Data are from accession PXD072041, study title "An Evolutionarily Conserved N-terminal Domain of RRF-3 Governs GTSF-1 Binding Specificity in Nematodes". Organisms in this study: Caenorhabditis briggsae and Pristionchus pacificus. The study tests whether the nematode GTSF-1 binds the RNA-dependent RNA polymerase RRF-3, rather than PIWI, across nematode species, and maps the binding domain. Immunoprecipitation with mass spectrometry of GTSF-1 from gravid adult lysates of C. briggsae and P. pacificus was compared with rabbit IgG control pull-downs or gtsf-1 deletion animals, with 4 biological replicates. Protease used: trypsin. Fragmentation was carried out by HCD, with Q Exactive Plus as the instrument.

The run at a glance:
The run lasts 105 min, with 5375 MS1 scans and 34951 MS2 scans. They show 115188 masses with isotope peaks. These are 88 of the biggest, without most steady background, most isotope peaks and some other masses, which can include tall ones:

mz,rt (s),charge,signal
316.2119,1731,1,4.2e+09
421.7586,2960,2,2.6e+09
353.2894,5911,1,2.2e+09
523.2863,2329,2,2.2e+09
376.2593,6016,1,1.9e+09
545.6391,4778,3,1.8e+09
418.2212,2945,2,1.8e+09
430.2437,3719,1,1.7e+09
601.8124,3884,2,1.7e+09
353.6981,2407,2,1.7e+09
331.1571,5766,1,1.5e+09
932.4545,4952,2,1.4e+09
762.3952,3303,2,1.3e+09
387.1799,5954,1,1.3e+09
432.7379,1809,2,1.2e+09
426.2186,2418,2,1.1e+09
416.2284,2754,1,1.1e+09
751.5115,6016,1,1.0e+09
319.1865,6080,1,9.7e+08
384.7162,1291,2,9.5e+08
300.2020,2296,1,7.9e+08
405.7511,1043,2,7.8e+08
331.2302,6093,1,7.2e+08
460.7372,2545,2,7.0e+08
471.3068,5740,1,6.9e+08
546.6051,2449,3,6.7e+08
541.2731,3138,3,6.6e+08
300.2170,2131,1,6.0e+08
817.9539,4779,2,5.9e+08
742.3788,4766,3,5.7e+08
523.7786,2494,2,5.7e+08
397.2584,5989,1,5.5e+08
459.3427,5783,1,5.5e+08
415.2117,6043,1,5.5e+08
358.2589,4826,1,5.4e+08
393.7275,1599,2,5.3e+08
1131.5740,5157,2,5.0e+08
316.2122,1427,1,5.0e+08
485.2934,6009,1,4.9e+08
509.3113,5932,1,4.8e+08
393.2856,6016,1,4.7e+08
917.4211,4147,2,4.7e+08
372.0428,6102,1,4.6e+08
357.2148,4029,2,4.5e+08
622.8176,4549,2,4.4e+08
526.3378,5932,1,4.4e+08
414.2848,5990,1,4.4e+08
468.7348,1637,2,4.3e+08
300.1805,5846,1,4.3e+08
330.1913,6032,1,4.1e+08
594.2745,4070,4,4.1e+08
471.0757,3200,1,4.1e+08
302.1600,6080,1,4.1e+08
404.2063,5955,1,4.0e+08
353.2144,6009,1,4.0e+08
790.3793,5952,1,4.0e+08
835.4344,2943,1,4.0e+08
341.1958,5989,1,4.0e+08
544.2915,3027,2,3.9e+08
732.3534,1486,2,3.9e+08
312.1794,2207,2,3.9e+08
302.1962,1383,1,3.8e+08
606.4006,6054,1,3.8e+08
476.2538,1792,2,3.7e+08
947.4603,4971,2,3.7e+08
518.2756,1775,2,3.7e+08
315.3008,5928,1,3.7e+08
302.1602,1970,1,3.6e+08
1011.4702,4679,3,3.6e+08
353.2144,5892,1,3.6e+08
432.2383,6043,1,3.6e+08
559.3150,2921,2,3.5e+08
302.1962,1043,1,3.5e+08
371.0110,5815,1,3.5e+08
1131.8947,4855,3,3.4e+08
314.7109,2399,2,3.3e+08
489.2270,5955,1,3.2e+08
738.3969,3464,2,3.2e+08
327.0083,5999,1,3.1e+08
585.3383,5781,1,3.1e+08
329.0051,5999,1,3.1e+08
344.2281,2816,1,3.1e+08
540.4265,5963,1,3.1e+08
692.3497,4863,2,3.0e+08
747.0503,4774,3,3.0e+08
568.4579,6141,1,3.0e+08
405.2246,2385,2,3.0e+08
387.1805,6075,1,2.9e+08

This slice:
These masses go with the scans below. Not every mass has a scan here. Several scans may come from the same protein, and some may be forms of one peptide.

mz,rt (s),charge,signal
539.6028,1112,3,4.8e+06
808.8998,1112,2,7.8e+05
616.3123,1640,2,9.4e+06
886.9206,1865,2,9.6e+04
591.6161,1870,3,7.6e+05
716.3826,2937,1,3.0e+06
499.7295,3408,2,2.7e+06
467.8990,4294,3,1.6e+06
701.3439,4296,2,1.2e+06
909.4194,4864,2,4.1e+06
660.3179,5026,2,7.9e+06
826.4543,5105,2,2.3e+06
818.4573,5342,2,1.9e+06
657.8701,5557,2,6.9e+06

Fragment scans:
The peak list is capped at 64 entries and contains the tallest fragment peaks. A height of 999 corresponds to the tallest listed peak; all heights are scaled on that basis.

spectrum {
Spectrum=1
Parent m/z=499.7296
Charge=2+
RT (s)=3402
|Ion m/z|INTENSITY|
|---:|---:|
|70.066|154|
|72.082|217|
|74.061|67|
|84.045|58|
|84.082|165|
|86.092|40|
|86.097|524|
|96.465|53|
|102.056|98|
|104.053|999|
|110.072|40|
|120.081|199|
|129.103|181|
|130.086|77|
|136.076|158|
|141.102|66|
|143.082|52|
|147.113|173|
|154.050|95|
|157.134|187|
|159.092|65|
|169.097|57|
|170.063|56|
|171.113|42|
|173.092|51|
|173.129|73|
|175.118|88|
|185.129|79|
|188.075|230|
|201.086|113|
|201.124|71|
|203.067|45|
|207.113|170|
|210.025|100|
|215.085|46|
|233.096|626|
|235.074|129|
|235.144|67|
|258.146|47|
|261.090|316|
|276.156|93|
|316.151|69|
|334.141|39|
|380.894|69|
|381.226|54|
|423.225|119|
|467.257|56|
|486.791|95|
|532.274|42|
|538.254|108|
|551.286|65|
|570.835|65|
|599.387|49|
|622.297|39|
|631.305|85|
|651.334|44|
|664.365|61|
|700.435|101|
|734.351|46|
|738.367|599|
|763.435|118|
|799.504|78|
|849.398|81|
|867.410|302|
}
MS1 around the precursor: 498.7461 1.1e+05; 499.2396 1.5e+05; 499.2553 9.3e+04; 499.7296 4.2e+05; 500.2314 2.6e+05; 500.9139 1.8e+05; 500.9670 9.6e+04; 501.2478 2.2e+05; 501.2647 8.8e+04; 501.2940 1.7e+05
Annotated peaks:
mz,ion
147.113,y1 +K
276.156,y2 +E
423.225,y3 +F
538.254,y4 +D
651.334,y5 +I
738.367,y6 +S
867.410,y7 +E
261.090,b2 +ME
129.103,y1-H2O
130.086,y1-NH3
258.146,y2-H2O
849.398,y7-H2O
233.096,a2
173.129,int(SI-CO)
201.124,int(SI)
316.151,int(SID)
84.045,imm(E-H2O)
84.082,imm(K-NH3)
86.097,imm(L/I)
102.056,imm(E)
104.053,imm(M)
120.081,imm(F)
Ranking:
* MESIDFEK (99%)

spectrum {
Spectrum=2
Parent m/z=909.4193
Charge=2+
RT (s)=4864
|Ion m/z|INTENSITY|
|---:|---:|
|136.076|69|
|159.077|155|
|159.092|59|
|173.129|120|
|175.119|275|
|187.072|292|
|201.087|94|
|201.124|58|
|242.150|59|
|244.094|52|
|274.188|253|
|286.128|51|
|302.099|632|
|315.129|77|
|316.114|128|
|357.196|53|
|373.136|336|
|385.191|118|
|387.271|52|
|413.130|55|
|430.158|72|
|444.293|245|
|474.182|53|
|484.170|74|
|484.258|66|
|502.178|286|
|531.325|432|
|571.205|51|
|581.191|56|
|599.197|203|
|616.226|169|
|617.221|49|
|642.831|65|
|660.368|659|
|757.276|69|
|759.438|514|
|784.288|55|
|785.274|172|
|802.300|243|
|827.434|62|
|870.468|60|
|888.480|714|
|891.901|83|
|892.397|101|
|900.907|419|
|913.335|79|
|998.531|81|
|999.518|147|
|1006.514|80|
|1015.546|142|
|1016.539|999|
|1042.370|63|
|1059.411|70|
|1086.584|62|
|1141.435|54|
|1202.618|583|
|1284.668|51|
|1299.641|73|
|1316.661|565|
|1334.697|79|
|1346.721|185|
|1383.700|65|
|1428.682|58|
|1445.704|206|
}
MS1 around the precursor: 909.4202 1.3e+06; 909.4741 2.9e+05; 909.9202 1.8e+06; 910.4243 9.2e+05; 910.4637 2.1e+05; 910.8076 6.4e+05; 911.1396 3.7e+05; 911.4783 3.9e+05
Annotated peaks:
mz,ion
175.119,y1 +R
274.188,y2 +V
387.271,y3 +I
444.293,y4 +G
531.325,y5 +S
660.368,y6 +E
759.438,y7 +V
888.480,y8 +E
1016.539,y9 +Q
1202.618,y10 +W
1316.661,y11 +N
1445.704,y12 +E
187.072,b2 +DA
302.099,b3 +D
373.136,b4 +A
502.178,b5 +E
616.226,b6 +N
802.300,b7 +W
1059.411,b9 +QE
870.468,y8-H2O
998.531,y9-H2O
999.518,y9-NH3
1299.641,y11-NH3
1428.682,y12-NH3
484.170,b5-H2O
599.197,b6-NH3
784.288,b7-H2O
785.274,b7-NH3
913.335,b8-NH3
1042.370,b9-NH3
1141.435,b10-NH3
159.077,a2
474.182,a5
900.907,prec-NH3++
201.087,int(AE)
244.094,int(EN)
315.129,int(AEN)
316.114,int(DAE)
430.158,int(DAEN)
159.092,imm(W)
Ranking:
* DADAENWQEVESGIVR (99%)

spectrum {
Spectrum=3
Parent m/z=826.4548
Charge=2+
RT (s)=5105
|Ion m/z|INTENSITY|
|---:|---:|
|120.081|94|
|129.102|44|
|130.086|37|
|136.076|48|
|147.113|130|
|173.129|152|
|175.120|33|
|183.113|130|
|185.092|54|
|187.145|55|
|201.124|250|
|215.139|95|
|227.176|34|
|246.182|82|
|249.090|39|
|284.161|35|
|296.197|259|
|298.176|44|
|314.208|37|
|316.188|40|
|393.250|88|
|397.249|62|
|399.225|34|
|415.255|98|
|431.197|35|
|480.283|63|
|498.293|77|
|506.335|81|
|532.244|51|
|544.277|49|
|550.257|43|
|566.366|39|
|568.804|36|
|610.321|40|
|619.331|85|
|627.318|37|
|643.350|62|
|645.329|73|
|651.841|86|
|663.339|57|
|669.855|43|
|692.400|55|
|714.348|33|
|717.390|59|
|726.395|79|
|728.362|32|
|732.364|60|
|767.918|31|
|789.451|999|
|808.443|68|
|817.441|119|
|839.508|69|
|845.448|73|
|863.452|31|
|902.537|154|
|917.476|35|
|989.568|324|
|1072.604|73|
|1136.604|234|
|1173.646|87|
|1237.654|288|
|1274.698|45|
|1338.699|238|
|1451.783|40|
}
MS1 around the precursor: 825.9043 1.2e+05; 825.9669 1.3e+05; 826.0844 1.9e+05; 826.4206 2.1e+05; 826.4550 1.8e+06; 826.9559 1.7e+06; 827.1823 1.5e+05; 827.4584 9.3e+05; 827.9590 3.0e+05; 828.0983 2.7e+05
Annotated peaks:
mz,ion
147.113,y1 +K
246.182,y2 +V
393.250,y3 +F
506.335,y4 +L
692.400,y6 +GE
789.451,y7 +P
902.537,y8 +L
989.568,y9 +S
1136.604,y10 +M[+15.9949]
568.804,y10++
1237.654,y11 +T
619.331,y11++
1338.699,y12 +T
669.855,y12++
1451.783,y13 +L
726.395,y13++
201.124,b2 +VT
314.208,b3 +L
415.255,b4 +T
663.339,b6 +TM[+15.9949]
863.452,b8 +SL
129.102,y1-H2O
130.086,y1-NH3
1072.604,y10-CH4SO
1173.646,y11-CH4SO
610.321,y11-H2O++
1274.698,y12-CH4SO
717.390,y13-H2O++
767.918,y14-H2O++
183.113,b2-H2O
296.197,b3-H2O
397.249,b4-H2O
498.293,b5-H2O
645.329,b6-H2O
732.364,b7-H2O
845.448,b8-H2O
173.129,a2
817.441,prec-H2O++
187.145,int(TL-CO)
215.139,int(TL)
249.090,int(TM[+15.9949])
298.176,int(SLP)
316.188,int(TLT)
544.277,int(PGELF)
643.350,int(PGELFV)
120.081,imm(F)
Ranking:
* VTLTTM[+15.9949]SLPGELFVK (99%)

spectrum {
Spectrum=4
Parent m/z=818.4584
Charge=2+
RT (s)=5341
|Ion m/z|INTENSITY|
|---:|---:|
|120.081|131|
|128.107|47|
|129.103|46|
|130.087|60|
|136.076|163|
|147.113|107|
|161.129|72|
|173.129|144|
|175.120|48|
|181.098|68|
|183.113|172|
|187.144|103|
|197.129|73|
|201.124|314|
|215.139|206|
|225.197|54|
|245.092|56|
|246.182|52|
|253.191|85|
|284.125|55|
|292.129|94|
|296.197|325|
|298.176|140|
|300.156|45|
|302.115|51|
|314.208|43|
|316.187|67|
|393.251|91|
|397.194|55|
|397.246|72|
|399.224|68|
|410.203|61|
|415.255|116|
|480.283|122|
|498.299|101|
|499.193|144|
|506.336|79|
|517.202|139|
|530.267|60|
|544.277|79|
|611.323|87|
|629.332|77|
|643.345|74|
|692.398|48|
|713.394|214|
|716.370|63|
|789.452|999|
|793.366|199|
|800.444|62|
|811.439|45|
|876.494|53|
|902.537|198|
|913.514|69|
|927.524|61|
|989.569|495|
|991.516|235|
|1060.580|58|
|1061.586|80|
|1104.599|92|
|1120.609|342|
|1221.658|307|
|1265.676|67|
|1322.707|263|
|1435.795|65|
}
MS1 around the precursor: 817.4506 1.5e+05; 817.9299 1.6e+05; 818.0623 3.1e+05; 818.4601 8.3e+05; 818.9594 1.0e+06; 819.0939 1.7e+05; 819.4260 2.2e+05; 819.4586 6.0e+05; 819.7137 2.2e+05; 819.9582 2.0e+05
Against scan 3, the neutral mass is about 15.99 Da lighter. Shared peaks include scan 3's y1, y2, y3, y4, y6, y7, y8 and y9. Moved by the same mass: scan 3's y10 to 1120.609, y11 to 1221.658, y12 to 1322.707, y13 to 1435.795.
Annotated peaks:
mz,ion
147.113,y1 +K
246.182,y2 +V
393.251,y3 +F
506.336,y4 +L
692.398,y6 +GE
789.452,y7 +P
902.537,y8 +L
989.569,y9 +S
1120.609,y10 +M
1221.658,y11 +T
1322.707,y12 +T
1435.795,y13 +L
201.124,b2 +VT
314.208,b3 +L
415.255,b4 +T
129.103,y1-H2O
130.087,y1-NH3
183.113,b2-H2O
296.197,b3-H2O
397.246,b4-H2O
629.332,b6-H2O
716.370,b7-H2O
173.129,a2
187.144,int(TL-CO)
197.129,int(TL-H2O)
215.139,int(TL)
284.125,int(PGE)
298.176,int(SLP)
300.156,int(GEL)
316.187,int(TLT)
544.277,int(PGELF)
643.345,int(PGELFV)
120.081,imm(F)
Ranking:
* VTLTTMSLPGELFVK (99%)

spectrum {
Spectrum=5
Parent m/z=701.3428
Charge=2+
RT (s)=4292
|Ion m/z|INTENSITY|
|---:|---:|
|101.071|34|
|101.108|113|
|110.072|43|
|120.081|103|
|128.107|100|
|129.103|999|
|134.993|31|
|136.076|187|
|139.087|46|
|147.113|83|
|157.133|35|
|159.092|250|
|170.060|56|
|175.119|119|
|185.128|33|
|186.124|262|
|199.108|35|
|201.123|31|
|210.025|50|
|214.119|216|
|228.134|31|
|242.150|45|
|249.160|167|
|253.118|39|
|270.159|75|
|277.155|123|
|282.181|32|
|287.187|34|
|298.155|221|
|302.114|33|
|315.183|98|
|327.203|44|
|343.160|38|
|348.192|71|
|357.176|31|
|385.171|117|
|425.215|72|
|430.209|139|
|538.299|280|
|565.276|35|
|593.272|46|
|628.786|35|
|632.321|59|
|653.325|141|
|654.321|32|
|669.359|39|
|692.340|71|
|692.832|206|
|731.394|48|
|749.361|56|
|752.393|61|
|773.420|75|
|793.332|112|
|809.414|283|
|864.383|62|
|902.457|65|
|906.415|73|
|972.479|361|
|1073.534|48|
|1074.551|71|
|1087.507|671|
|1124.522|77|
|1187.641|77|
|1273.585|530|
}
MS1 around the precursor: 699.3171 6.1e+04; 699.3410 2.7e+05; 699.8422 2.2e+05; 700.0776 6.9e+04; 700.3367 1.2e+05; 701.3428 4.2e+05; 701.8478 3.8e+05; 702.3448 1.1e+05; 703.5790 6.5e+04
Annotated peaks:
mz,ion
175.119,y1 +R
425.215,y3 +SY
538.299,y4 +I
653.325,y5 +D
752.393,y6 +V
809.414,y7 +G
972.479,y8 +Y
1087.507,y9 +D
1273.585,y10 +W
315.183,b2 +KW
430.209,b3 +D
593.272,b4 +Y
749.361,b6 +GV
864.383,b7 +D
628.786,y10-NH3++
298.155,b2-NH3
101.108,a1
287.187,a2
565.276,a4
692.340,prec-H2O++
692.832,prec-NH3++
201.123,int(IS)
302.114,int(WD)
136.076,imm(Y)
159.092,imm(W)
Ranking:
* KWDYGVDISYR (99%)

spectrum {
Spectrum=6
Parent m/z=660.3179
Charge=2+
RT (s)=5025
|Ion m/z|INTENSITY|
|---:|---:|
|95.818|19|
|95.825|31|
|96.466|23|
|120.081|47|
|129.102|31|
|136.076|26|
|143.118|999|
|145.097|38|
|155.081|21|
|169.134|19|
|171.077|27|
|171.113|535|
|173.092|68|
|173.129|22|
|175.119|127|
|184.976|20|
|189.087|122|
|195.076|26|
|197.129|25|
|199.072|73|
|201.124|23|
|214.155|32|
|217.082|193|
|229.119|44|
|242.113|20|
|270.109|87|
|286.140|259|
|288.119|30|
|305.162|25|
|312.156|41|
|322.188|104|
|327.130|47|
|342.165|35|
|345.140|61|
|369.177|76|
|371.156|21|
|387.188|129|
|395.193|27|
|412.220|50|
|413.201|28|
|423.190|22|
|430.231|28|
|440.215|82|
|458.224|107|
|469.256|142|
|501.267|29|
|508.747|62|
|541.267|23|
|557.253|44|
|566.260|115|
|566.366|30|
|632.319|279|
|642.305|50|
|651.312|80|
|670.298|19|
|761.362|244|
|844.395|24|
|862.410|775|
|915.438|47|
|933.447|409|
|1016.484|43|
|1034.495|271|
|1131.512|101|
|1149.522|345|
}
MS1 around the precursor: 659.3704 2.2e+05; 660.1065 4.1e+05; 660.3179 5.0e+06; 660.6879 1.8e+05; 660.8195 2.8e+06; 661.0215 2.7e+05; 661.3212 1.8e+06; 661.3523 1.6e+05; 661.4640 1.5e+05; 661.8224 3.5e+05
Annotated peaks:
mz,ion
175.119,y1 +R
322.188,y2 +F
469.256,y3 +F
632.319,y4 +Y
761.362,y5 +E
862.410,y6 +T
933.447,y7 +A
1034.495,y8 +T
1149.522,y9 +D
171.113,b2 +GL
286.140,b3 +D
387.188,b4 +T
458.224,b5 +A
305.162,y2-NH3
844.395,y6-H2O
915.438,y7-H2O
1016.484,y8-H2O
508.747,y8-H2O++
1131.512,y9-H2O
566.260,y9-H2O++
369.177,b4-H2O
440.215,b5-H2O
541.267,b6-H2O
670.298,b7-H2O
143.118,a2
430.231,a5
651.312,prec-H2O++
145.097,int(TA-CO)
155.081,int(TA-H2O)
173.092,int(TA)
189.087,int(DT-CO)
199.072,int(DT-H2O)
201.124,int(LD-CO)
217.082,int(DT)
229.119,int(LD)
270.109,int(DTA-H2O)
288.119,int(DTA)
120.081,imm(F)
136.076,imm(Y)
Ranking:
* GLDTATEYFFR (99%)

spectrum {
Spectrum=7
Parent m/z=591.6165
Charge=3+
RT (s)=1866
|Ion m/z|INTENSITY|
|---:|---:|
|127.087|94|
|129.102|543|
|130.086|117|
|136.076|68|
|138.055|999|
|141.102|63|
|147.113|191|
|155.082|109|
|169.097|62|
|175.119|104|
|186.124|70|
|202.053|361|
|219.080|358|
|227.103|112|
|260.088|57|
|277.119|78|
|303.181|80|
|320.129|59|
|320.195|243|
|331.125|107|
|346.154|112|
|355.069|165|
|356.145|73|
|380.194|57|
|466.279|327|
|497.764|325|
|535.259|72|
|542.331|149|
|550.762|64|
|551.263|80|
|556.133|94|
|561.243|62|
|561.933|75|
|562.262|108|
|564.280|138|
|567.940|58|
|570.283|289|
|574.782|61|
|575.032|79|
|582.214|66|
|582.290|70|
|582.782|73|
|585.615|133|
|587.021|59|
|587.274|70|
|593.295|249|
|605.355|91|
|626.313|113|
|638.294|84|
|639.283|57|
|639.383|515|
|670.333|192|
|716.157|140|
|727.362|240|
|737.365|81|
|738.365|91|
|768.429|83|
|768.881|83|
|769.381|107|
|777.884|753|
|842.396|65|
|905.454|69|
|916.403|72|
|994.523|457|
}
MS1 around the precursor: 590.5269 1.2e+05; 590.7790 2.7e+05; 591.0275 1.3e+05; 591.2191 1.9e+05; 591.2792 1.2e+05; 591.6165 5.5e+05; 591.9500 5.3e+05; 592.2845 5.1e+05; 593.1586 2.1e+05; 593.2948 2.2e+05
Annotated peaks:
mz,ion
147.113,y1 +K
542.331,y5
639.383,y6 +P
320.195,y6++
768.429,y7 +E
994.523,y9 +PE
497.764,y9++
670.333,y12++ +C[+57.0215]GK
727.362,y13++ +N
777.884,y14++ +T
567.940,y15+++ +M[+15.9949]
219.080,b2 +AM[+15.9949]
320.129,b3 +T
129.102,y1-H2O
130.086,y1-NH3
768.881,y14-H2O++
842.396,y15-H2O++
155.082,b2-CH4SO
570.283,prec-CH4SO+++
585.615,prec-H2O+++
346.154,int(C[+57.0215]GK)
356.145,int(PEE)
380.194,int(PPAN)
769.381,y14-H2O++ isotope
Ranking:
* AM[+15.9949]TNC[+57.0215]GKPEEPPANIK (99%)

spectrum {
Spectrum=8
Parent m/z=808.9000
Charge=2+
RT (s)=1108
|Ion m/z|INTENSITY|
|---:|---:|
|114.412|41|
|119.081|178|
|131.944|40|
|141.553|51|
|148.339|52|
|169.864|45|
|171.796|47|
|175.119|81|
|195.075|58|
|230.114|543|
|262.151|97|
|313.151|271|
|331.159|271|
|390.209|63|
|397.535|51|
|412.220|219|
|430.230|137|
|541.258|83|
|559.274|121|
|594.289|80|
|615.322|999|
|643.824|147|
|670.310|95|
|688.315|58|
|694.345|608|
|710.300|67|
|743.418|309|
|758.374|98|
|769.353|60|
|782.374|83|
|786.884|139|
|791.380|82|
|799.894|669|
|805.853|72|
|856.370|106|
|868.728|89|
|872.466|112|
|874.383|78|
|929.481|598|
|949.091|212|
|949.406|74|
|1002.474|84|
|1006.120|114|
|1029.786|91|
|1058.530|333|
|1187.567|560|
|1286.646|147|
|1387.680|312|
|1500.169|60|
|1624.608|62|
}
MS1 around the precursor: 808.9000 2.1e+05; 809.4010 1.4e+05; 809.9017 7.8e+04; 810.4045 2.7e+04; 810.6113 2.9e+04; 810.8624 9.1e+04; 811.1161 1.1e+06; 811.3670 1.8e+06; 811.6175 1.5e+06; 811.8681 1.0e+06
Annotated peaks:
mz,ion
175.119,y1 +R
262.151,y2 +S
390.209,y3 +Q
615.322,y5 +PQ
743.418,y6 +K
872.466,y7 +E
929.481,y8 +G
1058.530,y9 +E
1187.567,y10 +E
594.289,y10++
1286.646,y11 +V
643.824,y11++
1387.680,y12 +T
694.345,y12++
758.374,y13++ +Q
230.114,b2 +TQ
331.159,b3 +T
430.230,b4 +V
559.274,b5 +E
688.315,b6 +E
874.383,b8 +GE
1002.474,b9 +K
313.151,b3-H2O
412.220,b4-H2O
541.258,b5-H2O
670.310,b6-H2O
856.370,b8-H2O
799.894,prec-H2O++
Ranking:
* TQTVEEGEKPQQSR (99%)

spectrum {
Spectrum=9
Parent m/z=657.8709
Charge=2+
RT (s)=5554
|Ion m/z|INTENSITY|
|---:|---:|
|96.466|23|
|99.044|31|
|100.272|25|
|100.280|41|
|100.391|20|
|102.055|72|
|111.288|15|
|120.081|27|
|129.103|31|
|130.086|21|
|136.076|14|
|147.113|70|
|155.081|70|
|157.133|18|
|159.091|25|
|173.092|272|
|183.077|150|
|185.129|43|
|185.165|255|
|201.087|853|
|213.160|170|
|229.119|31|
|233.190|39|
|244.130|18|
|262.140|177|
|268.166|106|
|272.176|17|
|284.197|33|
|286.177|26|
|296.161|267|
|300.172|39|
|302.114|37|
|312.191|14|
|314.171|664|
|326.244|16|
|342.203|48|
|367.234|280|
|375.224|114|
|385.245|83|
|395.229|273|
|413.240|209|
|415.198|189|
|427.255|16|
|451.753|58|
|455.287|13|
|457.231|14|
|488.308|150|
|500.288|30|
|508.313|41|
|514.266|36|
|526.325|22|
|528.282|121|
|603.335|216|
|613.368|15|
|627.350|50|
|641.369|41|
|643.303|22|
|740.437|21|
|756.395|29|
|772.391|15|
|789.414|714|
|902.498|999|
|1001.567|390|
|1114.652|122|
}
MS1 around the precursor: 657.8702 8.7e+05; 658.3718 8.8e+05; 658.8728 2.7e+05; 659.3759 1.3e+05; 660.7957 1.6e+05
Annotated peaks:
mz,ion
147.113,y1 +K
262.140,y2 +D
375.224,y3 +I
488.308,y4 +L
603.335,y5 +D
789.414,y6 +W
902.498,y7 +I
451.753,y7++
1001.567,y8 +V
1114.652,y9 +L
201.087,b2 +EA
314.171,b3 +L
413.240,b4 +V
526.325,b5 +I
129.103,y1-H2O
130.086,y1-NH3
244.130,y2-H2O
772.391,y6-NH3
183.077,b2-H2O
296.161,b3-H2O
395.229,b4-H2O
508.313,b5-H2O
102.055,a1
173.092,a2
286.177,a3
385.245,a4
157.133,int(AL-CO)
185.129,int(AL)
185.165,int(LV-CO)
213.160,int(LV)
229.119,int(DL)
272.176,int(IW-CO)
284.197,int(ALV)
300.172,int(IW)
302.114,int(WD)
326.244,int(LVI)
342.203,int(DLI)
415.198,int(IWD)
457.231,int(DLID)
514.266,int(VIWD)
528.282,int(IWDL)
159.091,imm(W)
Ranking:
* EALVIWDLIDK (99%)

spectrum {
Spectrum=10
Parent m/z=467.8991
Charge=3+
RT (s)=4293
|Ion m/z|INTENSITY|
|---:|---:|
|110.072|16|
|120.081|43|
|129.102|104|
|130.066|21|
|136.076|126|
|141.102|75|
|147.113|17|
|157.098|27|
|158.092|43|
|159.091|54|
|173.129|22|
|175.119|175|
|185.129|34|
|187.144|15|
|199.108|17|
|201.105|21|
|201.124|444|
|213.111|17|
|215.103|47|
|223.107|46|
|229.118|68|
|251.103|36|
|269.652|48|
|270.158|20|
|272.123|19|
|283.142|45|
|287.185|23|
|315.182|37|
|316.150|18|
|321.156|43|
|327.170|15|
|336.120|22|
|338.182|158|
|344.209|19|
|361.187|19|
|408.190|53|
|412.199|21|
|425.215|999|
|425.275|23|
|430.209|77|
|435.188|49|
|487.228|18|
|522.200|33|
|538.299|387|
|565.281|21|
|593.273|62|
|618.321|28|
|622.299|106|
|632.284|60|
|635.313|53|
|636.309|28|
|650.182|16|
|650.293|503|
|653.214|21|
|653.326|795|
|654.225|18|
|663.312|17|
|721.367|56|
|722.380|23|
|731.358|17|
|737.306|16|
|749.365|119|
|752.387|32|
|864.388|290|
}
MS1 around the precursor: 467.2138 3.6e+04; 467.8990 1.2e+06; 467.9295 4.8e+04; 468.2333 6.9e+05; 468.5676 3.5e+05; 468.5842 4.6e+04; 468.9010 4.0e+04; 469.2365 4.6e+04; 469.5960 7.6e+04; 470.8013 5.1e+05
The same neutral mass as scan 5, at another charge and at about the same time. Recurring here: that scan's b4, b6, b7, y1, y3, y4, y5 and y6.
Annotated peaks:
mz,ion
175.119,y1 +R
338.182,y2 +Y
425.215,y3 +S
213.111,y3++
538.299,y4 +I
269.652,y4++
653.326,y5 +D
327.170,y5++
752.387,y6 +V
315.182,b2 +KW
158.092,b2++
430.209,b3 +D
593.273,b4 +Y
650.293,b5 +G
749.365,b6 +V
864.388,b7 +D
321.156,y2-NH3
408.190,y3-NH3
635.313,y5-H2O
412.199,b3-H2O
632.284,b5-H2O
731.358,b6-H2O
287.185,a2
565.281,a4
622.299,a5
721.367,a6
129.102,int(GV-CO)
157.098,int(GV)
173.129,int(IS-CO)
201.124,int(IS)
215.103,int(VD)
223.107,int(SY-CO)
229.118,int(DI)
251.103,int(SY)
272.123,int(GVD)
316.150,int(DIS)
336.120,int(DYG)
435.188,int(DYGV)
522.200,int(WDYG)
136.076,imm(Y)
159.091,imm(W)
Ranking:
* KWDYGVDISYR (99%)

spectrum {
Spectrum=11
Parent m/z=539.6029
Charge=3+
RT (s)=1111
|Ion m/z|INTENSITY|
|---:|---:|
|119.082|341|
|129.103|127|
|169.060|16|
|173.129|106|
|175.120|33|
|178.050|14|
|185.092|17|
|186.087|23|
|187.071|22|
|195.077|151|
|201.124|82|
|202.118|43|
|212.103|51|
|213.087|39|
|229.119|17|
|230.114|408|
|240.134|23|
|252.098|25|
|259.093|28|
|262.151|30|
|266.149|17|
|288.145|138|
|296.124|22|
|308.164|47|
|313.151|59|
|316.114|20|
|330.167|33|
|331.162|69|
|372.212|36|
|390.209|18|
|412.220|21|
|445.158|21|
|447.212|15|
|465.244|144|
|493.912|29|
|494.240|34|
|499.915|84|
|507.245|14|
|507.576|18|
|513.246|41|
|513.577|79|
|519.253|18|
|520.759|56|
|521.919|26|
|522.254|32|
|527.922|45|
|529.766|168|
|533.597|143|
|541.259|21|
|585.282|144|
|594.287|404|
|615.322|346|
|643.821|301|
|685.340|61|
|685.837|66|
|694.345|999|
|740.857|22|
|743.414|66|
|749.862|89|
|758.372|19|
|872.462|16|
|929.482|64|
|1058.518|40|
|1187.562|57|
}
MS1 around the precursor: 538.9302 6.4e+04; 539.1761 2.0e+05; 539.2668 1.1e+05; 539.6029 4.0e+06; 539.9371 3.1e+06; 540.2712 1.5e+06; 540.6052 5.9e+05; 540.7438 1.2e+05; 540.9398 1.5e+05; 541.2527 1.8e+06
The same neutral mass as scan 8, in a different charge state and at about the same time. The peaks in common include that scan's y7, y8, y9, y10, y10++, y11++, y12++ and y13++.
Annotated peaks:
mz,ion
175.120,y1 +R
262.151,y2 +S
390.209,y3 +Q
615.322,y5 +PQ
308.164,y5++
743.414,y6 +K
372.212,y6++
872.462,y7 +E
929.482,y8 +G
465.244,y8++
1058.518,y9 +E
529.766,y9++
1187.562,y10 +E
594.287,y10++
643.821,y11++ +V
694.345,y12++ +T
758.372,y13++ +Q
230.114,b2 +TQ
331.162,b3 +T
520.759,y9-H2O++
585.282,y10-H2O++
685.340,y12-H2O++
685.837,y12-NH3++
749.862,y13-NH3++
212.103,b2-H2O
213.087,b2-NH3
313.151,b3-H2O
412.220,b4-H2O
541.259,b5-H2O
202.118,a2
533.597,prec-H2O+++
169.060,int(EG-H2O)
173.129,int(TV-CO)
187.071,int(EG)
201.124,int(TV)
229.119,int(VE)
259.093,int(EE)
316.114,int(EEG)
330.167,int(TVE)
445.158,int(EEGE)
Ranking:
* TQTVEEGEKPQQSR (99%)

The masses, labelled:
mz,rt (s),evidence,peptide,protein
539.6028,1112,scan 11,TQTVEEGEKPQQSR,Fibronectin type-III domain-containing protein (A0A8R1UDF7)
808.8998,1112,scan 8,TQTVEEGEKPQQSR,Fibronectin type-III domain-containing protein (A0A8R1UDF7)
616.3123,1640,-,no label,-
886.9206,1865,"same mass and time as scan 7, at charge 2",AM[+15.9949]TNC[+57.0215]GKPEEPPANIK,Fibronectin type-III domain-containing protein (A0A8R1UDF7)
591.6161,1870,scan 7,AM[+15.9949]TNC[+57.0215]GKPEEPPANIK,Fibronectin type-III domain-containing protein (A0A8R1UDF7)
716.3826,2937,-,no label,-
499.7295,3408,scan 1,MESIDFEK,Fibronectin type-III domain-containing protein (A0A8R1UDF7)
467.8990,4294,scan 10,KWDYGVDISYR,Fibronectin type-III domain-containing protein (A0A8R1UDF7)
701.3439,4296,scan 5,KWDYGVDISYR,Fibronectin type-III domain-containing protein (A0A8R1UDF7)
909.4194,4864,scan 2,DADAENWQEVESGIVR,Fibronectin type-III domain-containing protein (A0A8R1UDF7)
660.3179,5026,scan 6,GLDTATEYFFR,Fibronectin type-III domain-containing protein (A0A8R1UDF7)
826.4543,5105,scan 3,VTLTTM[+15.9949]SLPGELFVK,Fibronectin type-III domain-containing protein (A0A8R1UDF7)
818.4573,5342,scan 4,VTLTTMSLPGELFVK,Fibronectin type-III domain-containing protein (A0A8R1UDF7)
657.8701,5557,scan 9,EALVIWDLIDK,Fibronectin type-III domain-containing protein (A0A8R1UDF7)

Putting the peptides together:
- Scans 1, 2, 3, 4, 5, 6, 7, 8, 9, 10 and 11: 8 peptides of Fibronectin type-III domain-containing protein (WBGene00107389, A0A8R1UDF7, Pristionchus pacificus). These scans cover residues 2734-2749, 2763-2773, 2792-2815, 2874-2887, 2892-2906, 2914-2924 and 2927-2937 of its 4352 residues.